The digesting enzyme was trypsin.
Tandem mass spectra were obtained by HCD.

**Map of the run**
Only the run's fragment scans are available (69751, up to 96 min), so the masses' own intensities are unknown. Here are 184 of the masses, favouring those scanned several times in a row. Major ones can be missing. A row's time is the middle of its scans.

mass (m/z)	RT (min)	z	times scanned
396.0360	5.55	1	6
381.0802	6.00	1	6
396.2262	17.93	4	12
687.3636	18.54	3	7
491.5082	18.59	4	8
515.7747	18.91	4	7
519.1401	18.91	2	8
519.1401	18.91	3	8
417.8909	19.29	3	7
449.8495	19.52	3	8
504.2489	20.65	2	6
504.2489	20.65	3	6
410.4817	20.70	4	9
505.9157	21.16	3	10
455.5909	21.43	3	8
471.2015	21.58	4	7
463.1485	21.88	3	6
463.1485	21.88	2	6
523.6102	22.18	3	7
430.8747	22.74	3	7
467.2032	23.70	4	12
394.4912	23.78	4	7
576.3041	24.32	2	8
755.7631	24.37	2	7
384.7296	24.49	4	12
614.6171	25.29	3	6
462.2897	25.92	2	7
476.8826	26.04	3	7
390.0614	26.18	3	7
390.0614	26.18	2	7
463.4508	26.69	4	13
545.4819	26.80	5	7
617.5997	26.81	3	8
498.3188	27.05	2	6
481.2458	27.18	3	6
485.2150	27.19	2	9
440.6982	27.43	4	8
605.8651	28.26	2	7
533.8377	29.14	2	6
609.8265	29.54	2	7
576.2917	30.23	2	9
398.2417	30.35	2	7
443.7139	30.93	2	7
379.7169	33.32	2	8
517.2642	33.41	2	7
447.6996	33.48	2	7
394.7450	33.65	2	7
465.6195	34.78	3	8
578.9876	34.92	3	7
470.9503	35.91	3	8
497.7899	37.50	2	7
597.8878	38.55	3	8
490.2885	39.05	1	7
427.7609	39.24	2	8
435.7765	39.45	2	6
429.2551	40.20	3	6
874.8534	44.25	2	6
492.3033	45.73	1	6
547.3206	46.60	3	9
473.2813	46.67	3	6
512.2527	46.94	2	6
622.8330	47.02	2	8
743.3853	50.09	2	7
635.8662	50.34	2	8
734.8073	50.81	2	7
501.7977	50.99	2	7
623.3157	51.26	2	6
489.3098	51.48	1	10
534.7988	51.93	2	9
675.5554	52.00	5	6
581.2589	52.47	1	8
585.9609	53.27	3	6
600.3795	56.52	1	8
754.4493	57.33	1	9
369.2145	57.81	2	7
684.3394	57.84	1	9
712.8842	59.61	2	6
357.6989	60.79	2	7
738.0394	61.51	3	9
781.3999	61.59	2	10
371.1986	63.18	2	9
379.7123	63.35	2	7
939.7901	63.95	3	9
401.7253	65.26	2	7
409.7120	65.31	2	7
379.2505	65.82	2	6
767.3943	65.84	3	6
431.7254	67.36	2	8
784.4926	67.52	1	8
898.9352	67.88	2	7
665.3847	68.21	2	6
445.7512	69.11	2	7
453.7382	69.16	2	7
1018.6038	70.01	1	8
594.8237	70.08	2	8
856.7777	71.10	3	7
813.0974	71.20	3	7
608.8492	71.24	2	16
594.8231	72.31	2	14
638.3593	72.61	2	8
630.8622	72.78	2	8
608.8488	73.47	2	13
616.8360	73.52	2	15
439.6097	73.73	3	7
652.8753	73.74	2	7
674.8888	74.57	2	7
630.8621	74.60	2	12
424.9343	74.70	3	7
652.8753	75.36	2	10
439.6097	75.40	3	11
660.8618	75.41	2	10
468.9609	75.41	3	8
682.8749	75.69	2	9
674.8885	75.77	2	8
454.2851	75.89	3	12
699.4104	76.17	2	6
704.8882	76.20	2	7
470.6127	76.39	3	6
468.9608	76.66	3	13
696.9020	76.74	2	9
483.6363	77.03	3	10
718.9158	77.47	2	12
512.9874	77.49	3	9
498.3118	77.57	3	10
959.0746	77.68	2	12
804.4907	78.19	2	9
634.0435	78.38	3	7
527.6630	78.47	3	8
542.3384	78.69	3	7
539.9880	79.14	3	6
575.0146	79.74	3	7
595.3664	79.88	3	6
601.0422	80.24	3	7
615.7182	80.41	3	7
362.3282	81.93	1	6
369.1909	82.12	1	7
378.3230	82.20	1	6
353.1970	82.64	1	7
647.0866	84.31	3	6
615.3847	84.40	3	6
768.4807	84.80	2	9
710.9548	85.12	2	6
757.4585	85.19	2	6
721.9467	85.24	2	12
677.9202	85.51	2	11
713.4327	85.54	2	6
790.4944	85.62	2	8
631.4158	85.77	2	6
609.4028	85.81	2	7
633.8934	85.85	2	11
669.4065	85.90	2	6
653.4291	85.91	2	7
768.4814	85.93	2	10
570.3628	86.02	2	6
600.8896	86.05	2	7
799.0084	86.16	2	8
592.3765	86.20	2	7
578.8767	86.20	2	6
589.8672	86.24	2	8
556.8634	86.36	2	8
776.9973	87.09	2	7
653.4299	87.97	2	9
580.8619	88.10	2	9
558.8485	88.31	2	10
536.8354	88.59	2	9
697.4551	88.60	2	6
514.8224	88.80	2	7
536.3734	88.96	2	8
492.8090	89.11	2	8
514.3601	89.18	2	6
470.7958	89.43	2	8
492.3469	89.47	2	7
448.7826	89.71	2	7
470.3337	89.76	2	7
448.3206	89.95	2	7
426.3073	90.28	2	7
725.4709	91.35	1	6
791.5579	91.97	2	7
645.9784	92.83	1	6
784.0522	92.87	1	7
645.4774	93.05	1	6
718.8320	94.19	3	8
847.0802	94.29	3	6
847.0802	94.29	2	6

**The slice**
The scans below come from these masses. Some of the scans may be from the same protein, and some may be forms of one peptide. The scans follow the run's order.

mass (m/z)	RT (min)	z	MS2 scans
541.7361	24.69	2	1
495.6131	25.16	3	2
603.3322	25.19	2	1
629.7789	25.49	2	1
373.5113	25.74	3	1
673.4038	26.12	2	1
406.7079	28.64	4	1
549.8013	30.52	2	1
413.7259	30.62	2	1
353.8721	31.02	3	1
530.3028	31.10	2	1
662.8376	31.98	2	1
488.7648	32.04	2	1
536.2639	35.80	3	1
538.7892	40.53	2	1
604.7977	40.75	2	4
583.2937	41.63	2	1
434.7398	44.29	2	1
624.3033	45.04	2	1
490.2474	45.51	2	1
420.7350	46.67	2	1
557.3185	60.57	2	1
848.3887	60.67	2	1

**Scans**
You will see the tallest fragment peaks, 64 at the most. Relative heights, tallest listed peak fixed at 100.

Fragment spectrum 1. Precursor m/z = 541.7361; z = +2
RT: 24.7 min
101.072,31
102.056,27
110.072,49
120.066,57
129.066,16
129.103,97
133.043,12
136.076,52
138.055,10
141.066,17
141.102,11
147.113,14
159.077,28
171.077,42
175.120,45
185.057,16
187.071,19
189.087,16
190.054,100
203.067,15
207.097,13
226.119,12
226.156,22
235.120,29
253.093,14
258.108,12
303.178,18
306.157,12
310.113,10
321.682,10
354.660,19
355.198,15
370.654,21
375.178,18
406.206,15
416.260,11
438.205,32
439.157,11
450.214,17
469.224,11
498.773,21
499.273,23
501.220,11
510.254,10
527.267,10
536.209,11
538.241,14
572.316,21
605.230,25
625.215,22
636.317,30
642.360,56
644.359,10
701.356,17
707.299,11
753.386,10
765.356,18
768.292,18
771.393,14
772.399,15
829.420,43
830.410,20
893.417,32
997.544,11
Annotation: y1 (175.120), y2 (303.178), y3 (450.214), y5 (636.317), y6 (765.356), y7 (893.417), b1 (190.054), y5-64 (572.316), y6-64 (701.356), y7-64 (829.420), y7-18^2+ (438.205), imm. Q (101.072), imm. E (102.056)
Match: (ac)-M(ox)QESVM(ox)QR [confident]

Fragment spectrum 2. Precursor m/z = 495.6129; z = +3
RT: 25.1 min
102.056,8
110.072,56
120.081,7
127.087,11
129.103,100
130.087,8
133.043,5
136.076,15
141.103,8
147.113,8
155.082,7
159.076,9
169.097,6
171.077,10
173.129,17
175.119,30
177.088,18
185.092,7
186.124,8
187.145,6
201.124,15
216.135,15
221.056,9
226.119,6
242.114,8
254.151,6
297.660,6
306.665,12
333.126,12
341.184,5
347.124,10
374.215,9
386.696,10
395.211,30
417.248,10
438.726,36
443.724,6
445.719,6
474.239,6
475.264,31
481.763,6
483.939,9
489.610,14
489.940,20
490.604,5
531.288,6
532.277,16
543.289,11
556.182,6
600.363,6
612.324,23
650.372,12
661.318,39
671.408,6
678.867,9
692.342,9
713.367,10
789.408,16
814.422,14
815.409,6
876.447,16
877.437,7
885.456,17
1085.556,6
Annotation: y1 (175.119), y3 (374.215), y4 (475.264), y5 (612.324), y5^2+ (306.665), y6 (713.367), y7 (814.422), y8 (885.456), y10^2+ (543.289), y13^2+ (678.867), b2 (186.124), b7 (671.408), y5-18^2+ (297.660), b2-17 (169.097), parent-18^3+ (489.610), parent-17^3+ (489.940), imm. H (110.072)
Match: KGTLSIATTHTQAR [confident]

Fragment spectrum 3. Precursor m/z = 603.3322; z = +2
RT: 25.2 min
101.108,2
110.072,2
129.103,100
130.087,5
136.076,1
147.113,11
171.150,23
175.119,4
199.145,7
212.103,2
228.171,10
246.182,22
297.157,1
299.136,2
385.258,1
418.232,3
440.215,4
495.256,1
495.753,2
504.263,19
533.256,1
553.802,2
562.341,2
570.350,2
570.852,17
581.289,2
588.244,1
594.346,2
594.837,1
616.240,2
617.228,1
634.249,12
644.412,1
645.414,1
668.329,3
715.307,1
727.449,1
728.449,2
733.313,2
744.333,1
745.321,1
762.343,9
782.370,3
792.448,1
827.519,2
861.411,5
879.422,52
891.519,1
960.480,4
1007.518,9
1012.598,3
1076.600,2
Annotation: y1 (147.113), y2 (246.182), y4 (418.232), y5 (581.289), y6 (668.329), y7 (782.370), y8 (879.422), y8^2+ (440.215), y9 (1007.518), y9^2+ (504.263), y10^2+ (553.802), b2 (199.145), b9 (960.480), y1-18 (129.103), y1-17 (130.087), y2-18 (228.171), y8-18 (861.411), y9-18^2+ (495.256), y9-17^2+ (495.753), a2 (171.150), internal PN (212.103), internal PNS (299.136), internal PNSYGD (634.249), imm. K (101.108), imm. Y (136.076)
Match: VVKPNSYGDVK [confident]

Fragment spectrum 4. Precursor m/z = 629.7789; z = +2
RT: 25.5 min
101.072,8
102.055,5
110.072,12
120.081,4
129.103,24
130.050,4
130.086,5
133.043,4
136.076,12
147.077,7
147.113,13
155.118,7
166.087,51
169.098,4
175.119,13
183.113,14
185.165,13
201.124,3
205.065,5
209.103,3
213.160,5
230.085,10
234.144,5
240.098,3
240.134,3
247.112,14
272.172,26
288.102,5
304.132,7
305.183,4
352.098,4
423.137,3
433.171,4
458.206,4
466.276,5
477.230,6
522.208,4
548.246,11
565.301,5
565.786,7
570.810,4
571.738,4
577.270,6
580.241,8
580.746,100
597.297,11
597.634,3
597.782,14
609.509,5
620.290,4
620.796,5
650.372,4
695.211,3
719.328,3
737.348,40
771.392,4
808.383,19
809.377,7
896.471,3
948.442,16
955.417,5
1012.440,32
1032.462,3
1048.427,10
Annotation: y1 (147.113), y2 (234.144), y3 (305.183), y5 (477.230), y7 (737.348), y8 (808.383), y9 (955.417), y10 (1012.440), y11^2+ (580.241), b2 (247.112), b3 (304.132), b5 (522.208), y1-18 (129.103), y1-17 (130.086), y7-18 (719.328), y10-64 (948.442), y11-64^2+ (548.246), b2-64 (183.113), b3-64 (240.134), b5-64 (458.206), internal M(ox)GM(ox) (352.098), internal M(ox)GM(ox)A (423.137), internal PYGD (433.171), imm. Y (136.076)
Match: VM(ox)GM(ox)APYGDASK [confident]

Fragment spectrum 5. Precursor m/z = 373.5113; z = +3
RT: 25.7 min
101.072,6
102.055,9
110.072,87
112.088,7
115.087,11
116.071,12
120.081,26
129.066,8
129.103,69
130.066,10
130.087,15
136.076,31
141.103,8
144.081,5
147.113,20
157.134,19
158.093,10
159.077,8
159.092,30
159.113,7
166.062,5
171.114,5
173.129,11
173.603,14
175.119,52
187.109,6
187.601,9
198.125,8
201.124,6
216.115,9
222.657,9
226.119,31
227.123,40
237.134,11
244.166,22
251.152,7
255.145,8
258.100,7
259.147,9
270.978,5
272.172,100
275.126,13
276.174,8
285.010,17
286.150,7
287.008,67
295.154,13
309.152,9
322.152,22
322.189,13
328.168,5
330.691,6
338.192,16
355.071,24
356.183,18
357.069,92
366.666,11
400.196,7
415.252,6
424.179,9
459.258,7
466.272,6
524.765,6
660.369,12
Annotation: y1 (175.119), y2 (272.172), b2 (237.134), b3^2+ (187.601), b4^2+ (216.115), b5^2+ (309.152), b6^2+ (366.666), b7^2+ (424.179), y1-17 (158.093), y2-17 (255.145), b3-18 (356.183), imm. H (110.072), imm. R-17 (112.088), imm. W (159.092)
Match: HVHGWDDPR [confident]

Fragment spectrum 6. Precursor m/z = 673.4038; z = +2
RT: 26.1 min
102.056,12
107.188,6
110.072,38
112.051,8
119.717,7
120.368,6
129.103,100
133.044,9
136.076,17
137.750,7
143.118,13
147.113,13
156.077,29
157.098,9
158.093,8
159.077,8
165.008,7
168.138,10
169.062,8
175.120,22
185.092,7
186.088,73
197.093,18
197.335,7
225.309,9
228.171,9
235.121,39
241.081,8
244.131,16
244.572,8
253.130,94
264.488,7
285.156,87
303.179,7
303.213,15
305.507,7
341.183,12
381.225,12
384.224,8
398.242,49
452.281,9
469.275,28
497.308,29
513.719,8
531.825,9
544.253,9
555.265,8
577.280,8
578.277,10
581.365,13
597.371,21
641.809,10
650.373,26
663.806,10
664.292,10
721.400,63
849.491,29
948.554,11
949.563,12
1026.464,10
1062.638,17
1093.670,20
Annotation: y1 (156.077), y2 (253.130), y3 (381.225), y7 (721.400), y8 (849.491), y9 (948.554), b2 (186.088), b3 (285.156), b4 (398.242), b5 (497.308), b11 (1093.670), y2-18 (235.121), b2-17 (169.062), a2 (158.093), internal VK (228.171), internal GSV (244.131), internal PGSV (341.183), internal PGSVK (469.275), imm. H (110.072), y9 M+1 (949.563)
Match: GQVLVKPGSVKPH [confident]

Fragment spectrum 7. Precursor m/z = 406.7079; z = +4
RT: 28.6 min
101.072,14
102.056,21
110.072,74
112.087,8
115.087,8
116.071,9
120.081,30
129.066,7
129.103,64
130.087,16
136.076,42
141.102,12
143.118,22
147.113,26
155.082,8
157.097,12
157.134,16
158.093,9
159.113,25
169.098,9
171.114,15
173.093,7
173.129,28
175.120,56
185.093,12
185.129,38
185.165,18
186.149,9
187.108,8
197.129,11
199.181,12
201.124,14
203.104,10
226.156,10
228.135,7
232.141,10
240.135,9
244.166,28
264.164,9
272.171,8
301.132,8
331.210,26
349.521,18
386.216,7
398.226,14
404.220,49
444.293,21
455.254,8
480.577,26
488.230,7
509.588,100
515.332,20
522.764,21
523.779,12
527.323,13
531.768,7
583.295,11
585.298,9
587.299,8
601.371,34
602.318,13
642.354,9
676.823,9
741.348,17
Annotation: y1 (175.120), y2 (232.141), y3 (331.210), y4 (444.293), y5 (515.332), y9^2+ (455.254), y10^2+ (523.779), y10^3+ (349.521), y1-17 (158.093), a1 (101.072), imm. E (102.056), imm. H (110.072), imm. R-17 (112.087), imm. Y (136.076)
Match: QNTAYHEAGHAIVGR [confident]

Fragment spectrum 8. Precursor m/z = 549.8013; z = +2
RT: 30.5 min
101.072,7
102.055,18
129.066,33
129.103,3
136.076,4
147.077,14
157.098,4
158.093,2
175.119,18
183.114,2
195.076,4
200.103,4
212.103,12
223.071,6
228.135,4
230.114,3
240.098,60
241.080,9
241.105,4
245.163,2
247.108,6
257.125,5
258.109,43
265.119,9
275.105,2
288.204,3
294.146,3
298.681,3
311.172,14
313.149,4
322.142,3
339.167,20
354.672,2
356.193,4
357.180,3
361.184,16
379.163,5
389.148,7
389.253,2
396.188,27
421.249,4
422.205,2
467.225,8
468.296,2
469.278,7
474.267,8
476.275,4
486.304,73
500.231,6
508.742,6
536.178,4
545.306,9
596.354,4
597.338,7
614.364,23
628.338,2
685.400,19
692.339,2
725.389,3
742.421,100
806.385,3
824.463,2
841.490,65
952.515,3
Annotation: y1 (175.119), y2 (288.204), y3 (389.253), y4 (486.304), y5 (614.364), y6 (685.400), y7 (742.421), y8 (841.490), y8^2+ (421.249), b2 (258.109), b3 (357.180), y1-17 (158.093), y4-18 (468.296), y4-17 (469.278), y5-18 (596.354), y5-17 (597.338), y5-18^2+ (298.681), y7-17 (725.389), y8-17 (824.463), y9-17 (952.515), y9-18^2+ (476.275), b2-18 (240.098), b2-17 (241.080), b3-18 (339.167), b4-18 (396.188), b5-18 (467.225), b7-18 (692.339), a1 (102.055), a2 (230.114), internal GA (129.066), internal VG-28 (129.103), internal VG (157.098), internal AQ (200.103), internal QV (228.135), internal GAQ (257.125), internal QVGA (356.193), imm. Q (101.072)
Match: EQVGAQPTLR [confident]

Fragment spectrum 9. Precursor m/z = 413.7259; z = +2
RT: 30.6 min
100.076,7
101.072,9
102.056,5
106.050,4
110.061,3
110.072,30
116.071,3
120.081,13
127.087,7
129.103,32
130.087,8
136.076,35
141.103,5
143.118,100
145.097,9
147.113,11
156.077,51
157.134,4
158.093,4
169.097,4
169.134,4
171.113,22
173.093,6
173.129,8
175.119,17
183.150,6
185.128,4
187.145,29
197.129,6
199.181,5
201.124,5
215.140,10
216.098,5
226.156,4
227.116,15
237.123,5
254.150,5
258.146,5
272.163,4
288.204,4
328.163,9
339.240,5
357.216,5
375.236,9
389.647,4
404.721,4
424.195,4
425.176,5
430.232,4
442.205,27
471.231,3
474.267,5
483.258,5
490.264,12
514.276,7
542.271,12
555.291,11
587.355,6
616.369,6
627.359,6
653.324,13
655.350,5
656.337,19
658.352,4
Annotation: y1 (156.077), y2 (227.116), y3 (328.163), y4 (442.205), y5 (555.291), y6 (656.337), b2 (171.113), b3 (272.163), y4-18 (424.195), y4-17 (425.176), b3-18 (254.150), a2 (143.118), parent-18^2+ (404.721), internal TA-28 (145.097), internal TA (173.093), internal IT-28 (187.145), internal IT-18 (197.129), internal IT (215.140), internal NT (216.098), internal TINT (430.232), imm. H (110.072)
Match: GITINTAH [confident]

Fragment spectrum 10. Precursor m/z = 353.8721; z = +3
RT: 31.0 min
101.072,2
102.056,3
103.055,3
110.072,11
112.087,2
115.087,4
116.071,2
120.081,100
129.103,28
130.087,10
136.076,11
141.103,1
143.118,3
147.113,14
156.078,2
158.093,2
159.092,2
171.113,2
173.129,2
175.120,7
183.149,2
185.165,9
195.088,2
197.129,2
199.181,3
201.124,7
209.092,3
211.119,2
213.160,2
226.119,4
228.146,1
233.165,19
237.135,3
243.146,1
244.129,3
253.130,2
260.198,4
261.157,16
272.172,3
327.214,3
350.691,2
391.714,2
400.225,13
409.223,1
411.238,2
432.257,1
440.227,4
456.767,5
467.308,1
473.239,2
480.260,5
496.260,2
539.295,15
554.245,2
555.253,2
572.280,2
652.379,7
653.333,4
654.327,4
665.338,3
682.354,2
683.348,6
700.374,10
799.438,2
Annotation: y1 (147.113), y4 (473.239), y6 (700.374), y6^2+ (350.691), y8^2+ (456.767), b2 (261.157), b7 (799.438), b7^2+ (400.225), y1-18 (129.103), y1-17 (130.087), y2-17 (244.129), y6-18 (682.354), y6-17 (683.348), b2-18 (243.146), b7-17^2+ (391.714), a2 (233.165), internal VA-28 (143.118), internal VA (171.113), internal LV-28 (185.165), internal LV (213.160), internal AR (228.146), internal VAR (327.214), internal ARPD (440.227), imm. R-17 (112.087), imm. F (120.081)
Match: FLVARPDNK [confident]

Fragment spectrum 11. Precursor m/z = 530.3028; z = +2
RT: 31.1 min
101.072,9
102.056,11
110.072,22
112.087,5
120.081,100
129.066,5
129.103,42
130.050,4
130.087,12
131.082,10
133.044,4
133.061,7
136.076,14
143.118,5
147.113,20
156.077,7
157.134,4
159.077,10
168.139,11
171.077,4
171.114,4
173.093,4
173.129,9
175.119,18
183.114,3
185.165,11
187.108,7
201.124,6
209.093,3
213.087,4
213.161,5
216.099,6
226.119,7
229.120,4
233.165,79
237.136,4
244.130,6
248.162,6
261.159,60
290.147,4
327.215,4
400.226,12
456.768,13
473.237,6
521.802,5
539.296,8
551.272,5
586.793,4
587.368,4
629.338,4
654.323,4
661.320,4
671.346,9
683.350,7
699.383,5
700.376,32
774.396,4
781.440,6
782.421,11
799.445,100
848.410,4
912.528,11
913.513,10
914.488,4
The same neutral mass as scan 10, at another charge and at about the same time. Shared peaks include scan 10's b2, b7, b7^2+, y1, y4, y6 and y8^2+.
Annotation: y1 (147.113), y4 (473.237), y5 (629.338), y6 (700.376), y8 (912.528), y8^2+ (456.768), b2 (261.159), b5 (587.368), b7 (799.445), b7^2+ (400.226), y1-18 (129.103), y1-17 (130.087), y2-17 (244.130), y6-17 (683.350), b7-18 (781.440), b7-17 (782.421), a2 (233.165), internal VA-28 (143.118), internal VA (171.114), internal LV-28 (185.165), internal PD (213.087), internal LV (213.161), internal VAR (327.215), imm. R-17 (112.087), imm. F (120.081)
Match: FLVARPDNK [confident]

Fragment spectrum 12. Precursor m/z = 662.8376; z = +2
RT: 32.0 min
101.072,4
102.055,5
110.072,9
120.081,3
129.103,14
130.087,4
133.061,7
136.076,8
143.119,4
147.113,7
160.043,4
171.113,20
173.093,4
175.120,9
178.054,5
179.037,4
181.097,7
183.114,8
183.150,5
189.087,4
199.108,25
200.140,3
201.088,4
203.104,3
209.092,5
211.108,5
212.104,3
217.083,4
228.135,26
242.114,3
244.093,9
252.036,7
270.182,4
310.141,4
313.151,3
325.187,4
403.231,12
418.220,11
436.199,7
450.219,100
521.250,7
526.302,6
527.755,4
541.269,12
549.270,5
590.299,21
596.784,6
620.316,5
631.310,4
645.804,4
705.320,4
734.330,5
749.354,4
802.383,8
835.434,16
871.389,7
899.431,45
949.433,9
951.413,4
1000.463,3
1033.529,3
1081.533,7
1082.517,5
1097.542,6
Annotation: y1 (147.113), y5 (590.299), y6 (705.320), y7 (802.383), y8 (899.431), y8^2+ (450.219), y10 (1097.542), y10^2+ (549.270), b2 (228.135), b3 (325.187), y1-18 (129.103), y1-17 (130.087), y5-64 (526.302), y8-64 (835.434), y8-64^2+ (418.220), y10-64 (1033.529), b2-17 (211.108), a2 (200.140), internal PT-28 (171.113), internal PT-18 (181.097), internal PT (199.108), internal NP (212.104), internal PPD (310.141), internal NPT (313.151), imm. Q (101.072)
Match: LNPTPPDPM(ox)QAK [confident]

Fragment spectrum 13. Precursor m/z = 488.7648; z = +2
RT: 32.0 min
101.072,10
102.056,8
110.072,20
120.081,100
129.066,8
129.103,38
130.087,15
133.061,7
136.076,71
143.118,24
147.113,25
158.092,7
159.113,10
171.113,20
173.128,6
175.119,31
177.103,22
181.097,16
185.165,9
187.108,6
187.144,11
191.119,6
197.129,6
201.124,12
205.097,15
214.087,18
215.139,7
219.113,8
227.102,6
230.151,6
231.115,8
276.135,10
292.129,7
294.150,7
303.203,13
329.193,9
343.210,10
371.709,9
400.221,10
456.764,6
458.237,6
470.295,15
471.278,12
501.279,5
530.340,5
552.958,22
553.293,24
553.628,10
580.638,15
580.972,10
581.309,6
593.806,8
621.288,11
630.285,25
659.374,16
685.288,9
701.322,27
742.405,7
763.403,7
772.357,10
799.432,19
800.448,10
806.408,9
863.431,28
Annotation: y1 (147.113), y3 (303.203), y6 (659.374), y7 (806.408), y8 (863.431), b2 (171.113), y1-18 (129.103), y1-17 (130.087), y8-64 (799.432), a2 (143.118), parent-64^2+ (456.764), imm. E (102.056)
Match: LGM(ox)ENIGVK [confident]

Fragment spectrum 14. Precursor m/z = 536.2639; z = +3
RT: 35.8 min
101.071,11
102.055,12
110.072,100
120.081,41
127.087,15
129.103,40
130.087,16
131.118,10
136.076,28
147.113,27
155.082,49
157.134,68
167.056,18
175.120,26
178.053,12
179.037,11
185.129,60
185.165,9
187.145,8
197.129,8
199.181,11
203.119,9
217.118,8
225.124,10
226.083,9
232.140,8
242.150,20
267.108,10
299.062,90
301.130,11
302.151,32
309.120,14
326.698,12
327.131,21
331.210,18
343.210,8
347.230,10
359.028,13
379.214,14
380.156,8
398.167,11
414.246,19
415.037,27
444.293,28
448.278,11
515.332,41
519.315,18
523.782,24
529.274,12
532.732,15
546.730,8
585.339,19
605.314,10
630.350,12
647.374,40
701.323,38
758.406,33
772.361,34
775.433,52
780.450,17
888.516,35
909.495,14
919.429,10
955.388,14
Compared with scan 7, the neutral mass is about 17.03 Da lighter. The peaks in common include scan 7's y1, y2, y3, y4, y5 and y10^2+.
Annotation: y1 (175.120), y2 (232.140), y3 (331.210), y4 (444.293), y5 (515.332), y6^2+ (326.698), y8 (780.450), y9 (909.495), y10^2+ (523.782), y11^2+ (605.314), b2 (226.083), b3 (327.131), b4 (398.167), b9 (955.388), b10^2+ (546.730), b3-18 (309.120), b4-18 (380.156), imm. Q (101.071), imm. E (102.055), imm. H (110.072), imm. Y (136.076)
Match: (pyro)-QNTAYHEAGHAIVGR [confident]

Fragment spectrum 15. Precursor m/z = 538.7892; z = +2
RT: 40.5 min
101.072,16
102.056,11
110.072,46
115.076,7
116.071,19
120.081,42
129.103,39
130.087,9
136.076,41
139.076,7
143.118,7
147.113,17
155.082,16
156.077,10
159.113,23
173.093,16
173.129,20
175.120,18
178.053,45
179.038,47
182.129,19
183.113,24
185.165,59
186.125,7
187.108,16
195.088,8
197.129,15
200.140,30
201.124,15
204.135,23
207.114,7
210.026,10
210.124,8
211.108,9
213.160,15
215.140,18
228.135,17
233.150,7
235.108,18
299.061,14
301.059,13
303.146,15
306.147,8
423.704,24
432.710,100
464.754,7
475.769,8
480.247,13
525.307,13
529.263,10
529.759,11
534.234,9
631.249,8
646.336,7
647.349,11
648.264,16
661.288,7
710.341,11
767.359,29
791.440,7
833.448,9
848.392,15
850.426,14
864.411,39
Annotation: y1 (147.113), y2 (204.135), y4 (480.247), y6 (710.341), y7 (767.359), y8 (864.411), y8^2+ (432.710), b2 (213.160), y1-18 (129.103), y1-17 (130.087), y2-18 (186.125), y2-17 (187.108), y8-18^2+ (423.704), a2 (185.165), internal PGTEFE (661.288), imm. E (102.056), imm. F (120.081)
Match: LVPGTEFEGK [confident]

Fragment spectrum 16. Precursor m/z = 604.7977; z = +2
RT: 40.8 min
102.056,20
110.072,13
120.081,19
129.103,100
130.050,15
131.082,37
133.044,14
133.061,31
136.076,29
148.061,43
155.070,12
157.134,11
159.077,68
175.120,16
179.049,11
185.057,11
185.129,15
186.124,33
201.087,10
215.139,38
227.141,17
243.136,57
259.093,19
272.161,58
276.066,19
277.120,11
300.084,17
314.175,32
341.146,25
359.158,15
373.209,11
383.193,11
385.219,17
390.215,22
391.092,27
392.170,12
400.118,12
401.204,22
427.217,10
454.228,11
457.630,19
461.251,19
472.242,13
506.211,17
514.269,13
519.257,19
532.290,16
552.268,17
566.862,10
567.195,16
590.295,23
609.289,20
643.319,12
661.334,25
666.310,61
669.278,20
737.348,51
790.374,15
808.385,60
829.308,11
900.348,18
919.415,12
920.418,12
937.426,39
Annotation: y1 (148.061), y4 (552.268), y5 (609.289), y6 (666.310), y7 (737.348), y8 (808.385), y9 (937.426), b2 (159.077), b3 (272.161), b4 (401.204), b5 (472.242), y1-18 (130.050), y2-18 (259.093), y8-18 (790.374), y9-18 (919.415), b4-18 (383.193), b5-18 (454.228), a2 (131.082), a4 (373.209), internal AI-28 (157.134), internal AI (185.129), internal GK (186.124), internal EA (201.087), internal IE-28 (215.139), internal IE (243.136), internal FE (277.120), internal GGKF (390.215), imm. E (102.056), imm. F (120.081), y9-18 M+1 (920.418)
Match: SAIEAAGGKFEE [confident]

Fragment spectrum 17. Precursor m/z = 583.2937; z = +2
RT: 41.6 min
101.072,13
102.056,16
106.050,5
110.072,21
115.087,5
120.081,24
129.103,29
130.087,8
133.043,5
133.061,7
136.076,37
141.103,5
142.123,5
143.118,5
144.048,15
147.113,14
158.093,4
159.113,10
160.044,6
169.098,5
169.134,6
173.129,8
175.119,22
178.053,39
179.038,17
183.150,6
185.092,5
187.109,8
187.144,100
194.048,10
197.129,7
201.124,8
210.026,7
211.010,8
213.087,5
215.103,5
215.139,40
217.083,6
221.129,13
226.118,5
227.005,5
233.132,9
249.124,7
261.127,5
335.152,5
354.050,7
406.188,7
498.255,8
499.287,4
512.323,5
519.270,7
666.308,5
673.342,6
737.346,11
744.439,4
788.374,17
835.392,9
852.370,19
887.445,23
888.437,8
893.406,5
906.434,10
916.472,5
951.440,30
Annotation: y1 (175.119), y2 (335.152), y3 (406.188), y4 (519.270), y5 (666.308), y6 (737.346), y7 (852.370), y8 (951.440), b2 (215.139), y1-17 (158.093), y6-64 (673.342), y7-64 (788.374), y8-64 (887.445), b2-18 (197.129), a2 (187.144), imm. C(cam) (133.043)
Match: TIVDAM(ox)LAC(cam)R [confident]

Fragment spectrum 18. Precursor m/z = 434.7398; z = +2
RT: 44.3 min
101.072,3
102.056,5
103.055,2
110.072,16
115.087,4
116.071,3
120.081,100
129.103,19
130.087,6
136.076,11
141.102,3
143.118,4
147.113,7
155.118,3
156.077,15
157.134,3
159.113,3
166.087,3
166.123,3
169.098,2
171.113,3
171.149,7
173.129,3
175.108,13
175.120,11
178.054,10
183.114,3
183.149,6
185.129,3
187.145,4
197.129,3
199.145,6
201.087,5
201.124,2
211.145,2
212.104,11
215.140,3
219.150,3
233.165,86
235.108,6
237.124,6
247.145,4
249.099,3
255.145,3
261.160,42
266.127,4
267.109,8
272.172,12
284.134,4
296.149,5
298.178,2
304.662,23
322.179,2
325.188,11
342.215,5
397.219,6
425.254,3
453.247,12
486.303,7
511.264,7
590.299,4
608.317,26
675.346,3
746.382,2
Annotation: y1 (156.077), y2 (284.134), y3 (397.219), y4 (511.264), y5 (608.317), y5^2+ (304.662), b2 (261.160), y2-18 (266.127), y2-17 (267.109), y5-17^2+ (296.149), a2 (233.165), internal LP-28 (183.149), internal LP (211.145), internal PN (212.104), internal LPN (325.188), internal PNLQ (453.247), imm. Q (101.072), imm. H (110.072), imm. F (120.081)
Match: FLPNLQH [fairly confident]

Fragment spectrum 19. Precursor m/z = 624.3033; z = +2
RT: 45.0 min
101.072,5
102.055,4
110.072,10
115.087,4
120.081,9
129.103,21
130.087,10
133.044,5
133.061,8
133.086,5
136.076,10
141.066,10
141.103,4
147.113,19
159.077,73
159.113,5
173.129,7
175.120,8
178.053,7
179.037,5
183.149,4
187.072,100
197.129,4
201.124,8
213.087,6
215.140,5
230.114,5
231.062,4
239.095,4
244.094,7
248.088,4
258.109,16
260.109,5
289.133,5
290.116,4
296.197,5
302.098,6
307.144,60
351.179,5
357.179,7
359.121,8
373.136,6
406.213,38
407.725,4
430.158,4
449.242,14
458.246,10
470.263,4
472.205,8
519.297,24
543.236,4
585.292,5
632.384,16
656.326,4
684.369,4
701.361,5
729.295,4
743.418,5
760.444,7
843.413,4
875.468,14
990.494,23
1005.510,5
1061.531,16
Annotation: y1 (147.113), y2 (307.144), y3 (406.213), y4 (519.297), y5 (632.384), y6 (760.444), y7 (875.468), y8 (990.494), y9 (1061.531), b2 (187.072), b3 (258.109), b4 (373.136), y1-18 (129.103), y1-17 (130.087), y2-18 (289.133), y2-17 (290.116), y6-17 (743.418), a2 (159.077), a3 (230.114), internal DD (231.062), internal DQ (244.094), internal VC(cam) (260.109), internal ADD (302.098), internal DQL (357.179), internal DDQ (359.121), internal ADDQ (430.158), internal DQLL (470.263), internal DDQL (472.205), imm. Q (101.072), imm. C(cam) (133.044)
Match: DAADDQLLVC(cam)K [confident]

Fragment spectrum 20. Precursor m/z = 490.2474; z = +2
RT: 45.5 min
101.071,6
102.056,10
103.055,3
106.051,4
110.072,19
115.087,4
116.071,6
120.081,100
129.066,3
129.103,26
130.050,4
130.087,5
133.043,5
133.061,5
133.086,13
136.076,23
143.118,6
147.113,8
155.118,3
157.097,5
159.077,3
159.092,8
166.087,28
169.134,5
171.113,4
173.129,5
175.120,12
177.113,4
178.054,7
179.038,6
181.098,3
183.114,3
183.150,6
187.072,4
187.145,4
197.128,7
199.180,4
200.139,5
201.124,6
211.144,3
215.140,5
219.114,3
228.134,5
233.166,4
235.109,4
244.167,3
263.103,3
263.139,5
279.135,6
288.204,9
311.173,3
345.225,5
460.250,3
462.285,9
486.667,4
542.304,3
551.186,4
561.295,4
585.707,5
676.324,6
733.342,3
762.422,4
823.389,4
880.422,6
Annotation: y1 (175.120), y3 (345.225), y4 (460.250), y5 (561.295), y6 (676.324), y7 (823.389), y8 (880.422), b2 (157.097), a2 (129.103), imm. F (120.081)
Match: VGFDTDIGR [fairly confident]

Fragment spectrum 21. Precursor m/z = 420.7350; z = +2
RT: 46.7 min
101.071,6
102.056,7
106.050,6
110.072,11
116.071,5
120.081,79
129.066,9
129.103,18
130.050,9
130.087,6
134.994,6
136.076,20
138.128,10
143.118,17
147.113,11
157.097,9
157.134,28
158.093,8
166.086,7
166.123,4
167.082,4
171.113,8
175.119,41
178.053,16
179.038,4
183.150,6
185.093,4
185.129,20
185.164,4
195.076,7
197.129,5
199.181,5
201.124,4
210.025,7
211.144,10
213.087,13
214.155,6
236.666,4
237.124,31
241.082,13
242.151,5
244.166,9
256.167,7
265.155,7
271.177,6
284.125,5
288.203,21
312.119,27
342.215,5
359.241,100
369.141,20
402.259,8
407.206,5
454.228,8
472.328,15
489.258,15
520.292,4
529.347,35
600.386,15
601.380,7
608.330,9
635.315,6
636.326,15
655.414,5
Annotation: y1 (175.119), y2 (288.203), y3 (359.241), y4 (472.328), y4^2+ (236.666), y5 (529.347), y6 (600.386), b2 (241.082), b3 (312.119), b4 (369.141), y1-17 (158.093), y2-17 (271.177), y3-17 (342.215), a2 (213.087), a3 (284.125), internal AGI (242.151), imm. Q (101.071), imm. E (102.056)
Match: (pyro)-QEAGIALR [confident]

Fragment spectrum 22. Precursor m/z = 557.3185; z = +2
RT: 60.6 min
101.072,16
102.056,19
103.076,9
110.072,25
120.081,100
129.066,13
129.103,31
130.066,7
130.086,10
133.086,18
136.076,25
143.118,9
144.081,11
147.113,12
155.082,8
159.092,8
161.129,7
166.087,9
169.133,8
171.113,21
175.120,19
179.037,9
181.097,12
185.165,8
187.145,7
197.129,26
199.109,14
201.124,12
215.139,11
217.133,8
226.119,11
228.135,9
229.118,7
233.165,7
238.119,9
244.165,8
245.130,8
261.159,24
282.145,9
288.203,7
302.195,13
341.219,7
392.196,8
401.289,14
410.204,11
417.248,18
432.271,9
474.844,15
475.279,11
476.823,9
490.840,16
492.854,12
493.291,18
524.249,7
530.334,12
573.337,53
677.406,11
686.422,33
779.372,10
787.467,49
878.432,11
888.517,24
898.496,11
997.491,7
Annotation: y1 (175.120), y2 (288.203), y3 (401.289), y5 (573.337), y6 (686.422), y7 (787.467), y8 (888.517), y9^2+ (493.291), b2 (129.066), b3 (226.119), b5-18 (410.204), a2 (101.072)
Match: AGPTTLGDLLR [confident]

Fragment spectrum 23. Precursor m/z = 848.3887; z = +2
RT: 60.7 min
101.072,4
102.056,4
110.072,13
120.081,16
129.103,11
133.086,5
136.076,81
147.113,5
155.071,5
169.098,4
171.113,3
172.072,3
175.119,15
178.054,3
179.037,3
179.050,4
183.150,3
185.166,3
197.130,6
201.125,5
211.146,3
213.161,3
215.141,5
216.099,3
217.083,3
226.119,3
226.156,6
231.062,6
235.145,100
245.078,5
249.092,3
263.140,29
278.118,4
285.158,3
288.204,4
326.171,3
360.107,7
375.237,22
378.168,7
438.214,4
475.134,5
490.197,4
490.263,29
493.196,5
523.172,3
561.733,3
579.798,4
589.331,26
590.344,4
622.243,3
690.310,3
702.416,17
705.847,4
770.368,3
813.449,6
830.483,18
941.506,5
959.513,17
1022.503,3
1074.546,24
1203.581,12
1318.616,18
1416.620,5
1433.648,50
Annotation: y1 (175.119), y2 (288.204), y3 (375.237), y4 (490.263), y5 (589.331), y6 (702.416), y7 (830.483), y8 (959.513), y9 (1074.546), y10 (1203.581), y11 (1318.616), y12 (1433.648), b2 (263.140), b3 (378.168), b4 (493.196), b5 (622.243), y7-17 (813.449), y8-18 (941.506), y12-17 (1416.620), a2 (235.145), internal LV-28 (185.166), internal SL (201.125), internal LV (213.161), internal DE-28 (217.083), internal DD (231.062), internal DE (245.078), internal DDE (360.107), internal DDED (475.134), imm. Q (101.072), imm. E (102.056), imm. Y (136.076)
Match: YVDDEDEQLVDSLR [confident]

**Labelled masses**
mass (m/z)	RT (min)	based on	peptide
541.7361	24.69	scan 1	(ac)-M(ox)QESVM(ox)QR
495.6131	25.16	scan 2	KGTLSIATTHTQAR
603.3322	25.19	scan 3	VVKPNSYGDVK
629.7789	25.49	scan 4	VM(ox)GM(ox)APYGDASK
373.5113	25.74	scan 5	HVHGWDDPR
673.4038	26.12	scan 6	GQVLVKPGSVKPH
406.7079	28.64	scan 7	QNTAYHEAGHAIVGR
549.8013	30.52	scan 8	EQVGAQPTLR
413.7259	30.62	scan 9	GITINTAH
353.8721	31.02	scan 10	FLVARPDNK
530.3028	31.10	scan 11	FLVARPDNK
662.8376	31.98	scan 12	LNPTPPDPM(ox)QAK
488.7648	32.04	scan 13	LGM(ox)ENIGVK
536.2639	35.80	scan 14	(pyro)-QNTAYHEAGHAIVGR
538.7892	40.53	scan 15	LVPGTEFEGK
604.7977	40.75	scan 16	SAIEAAGGKFEE
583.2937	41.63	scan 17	TIVDAM(ox)LAC(cam)R
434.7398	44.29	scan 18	FLPNLQH
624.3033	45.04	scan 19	DAADDQLLVC(cam)K
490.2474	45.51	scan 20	VGFDTDIGR
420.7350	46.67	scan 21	(pyro)-QEAGIALR
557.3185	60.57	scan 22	AGPTTLGDLLR
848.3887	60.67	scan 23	YVDDEDEQLVDSLR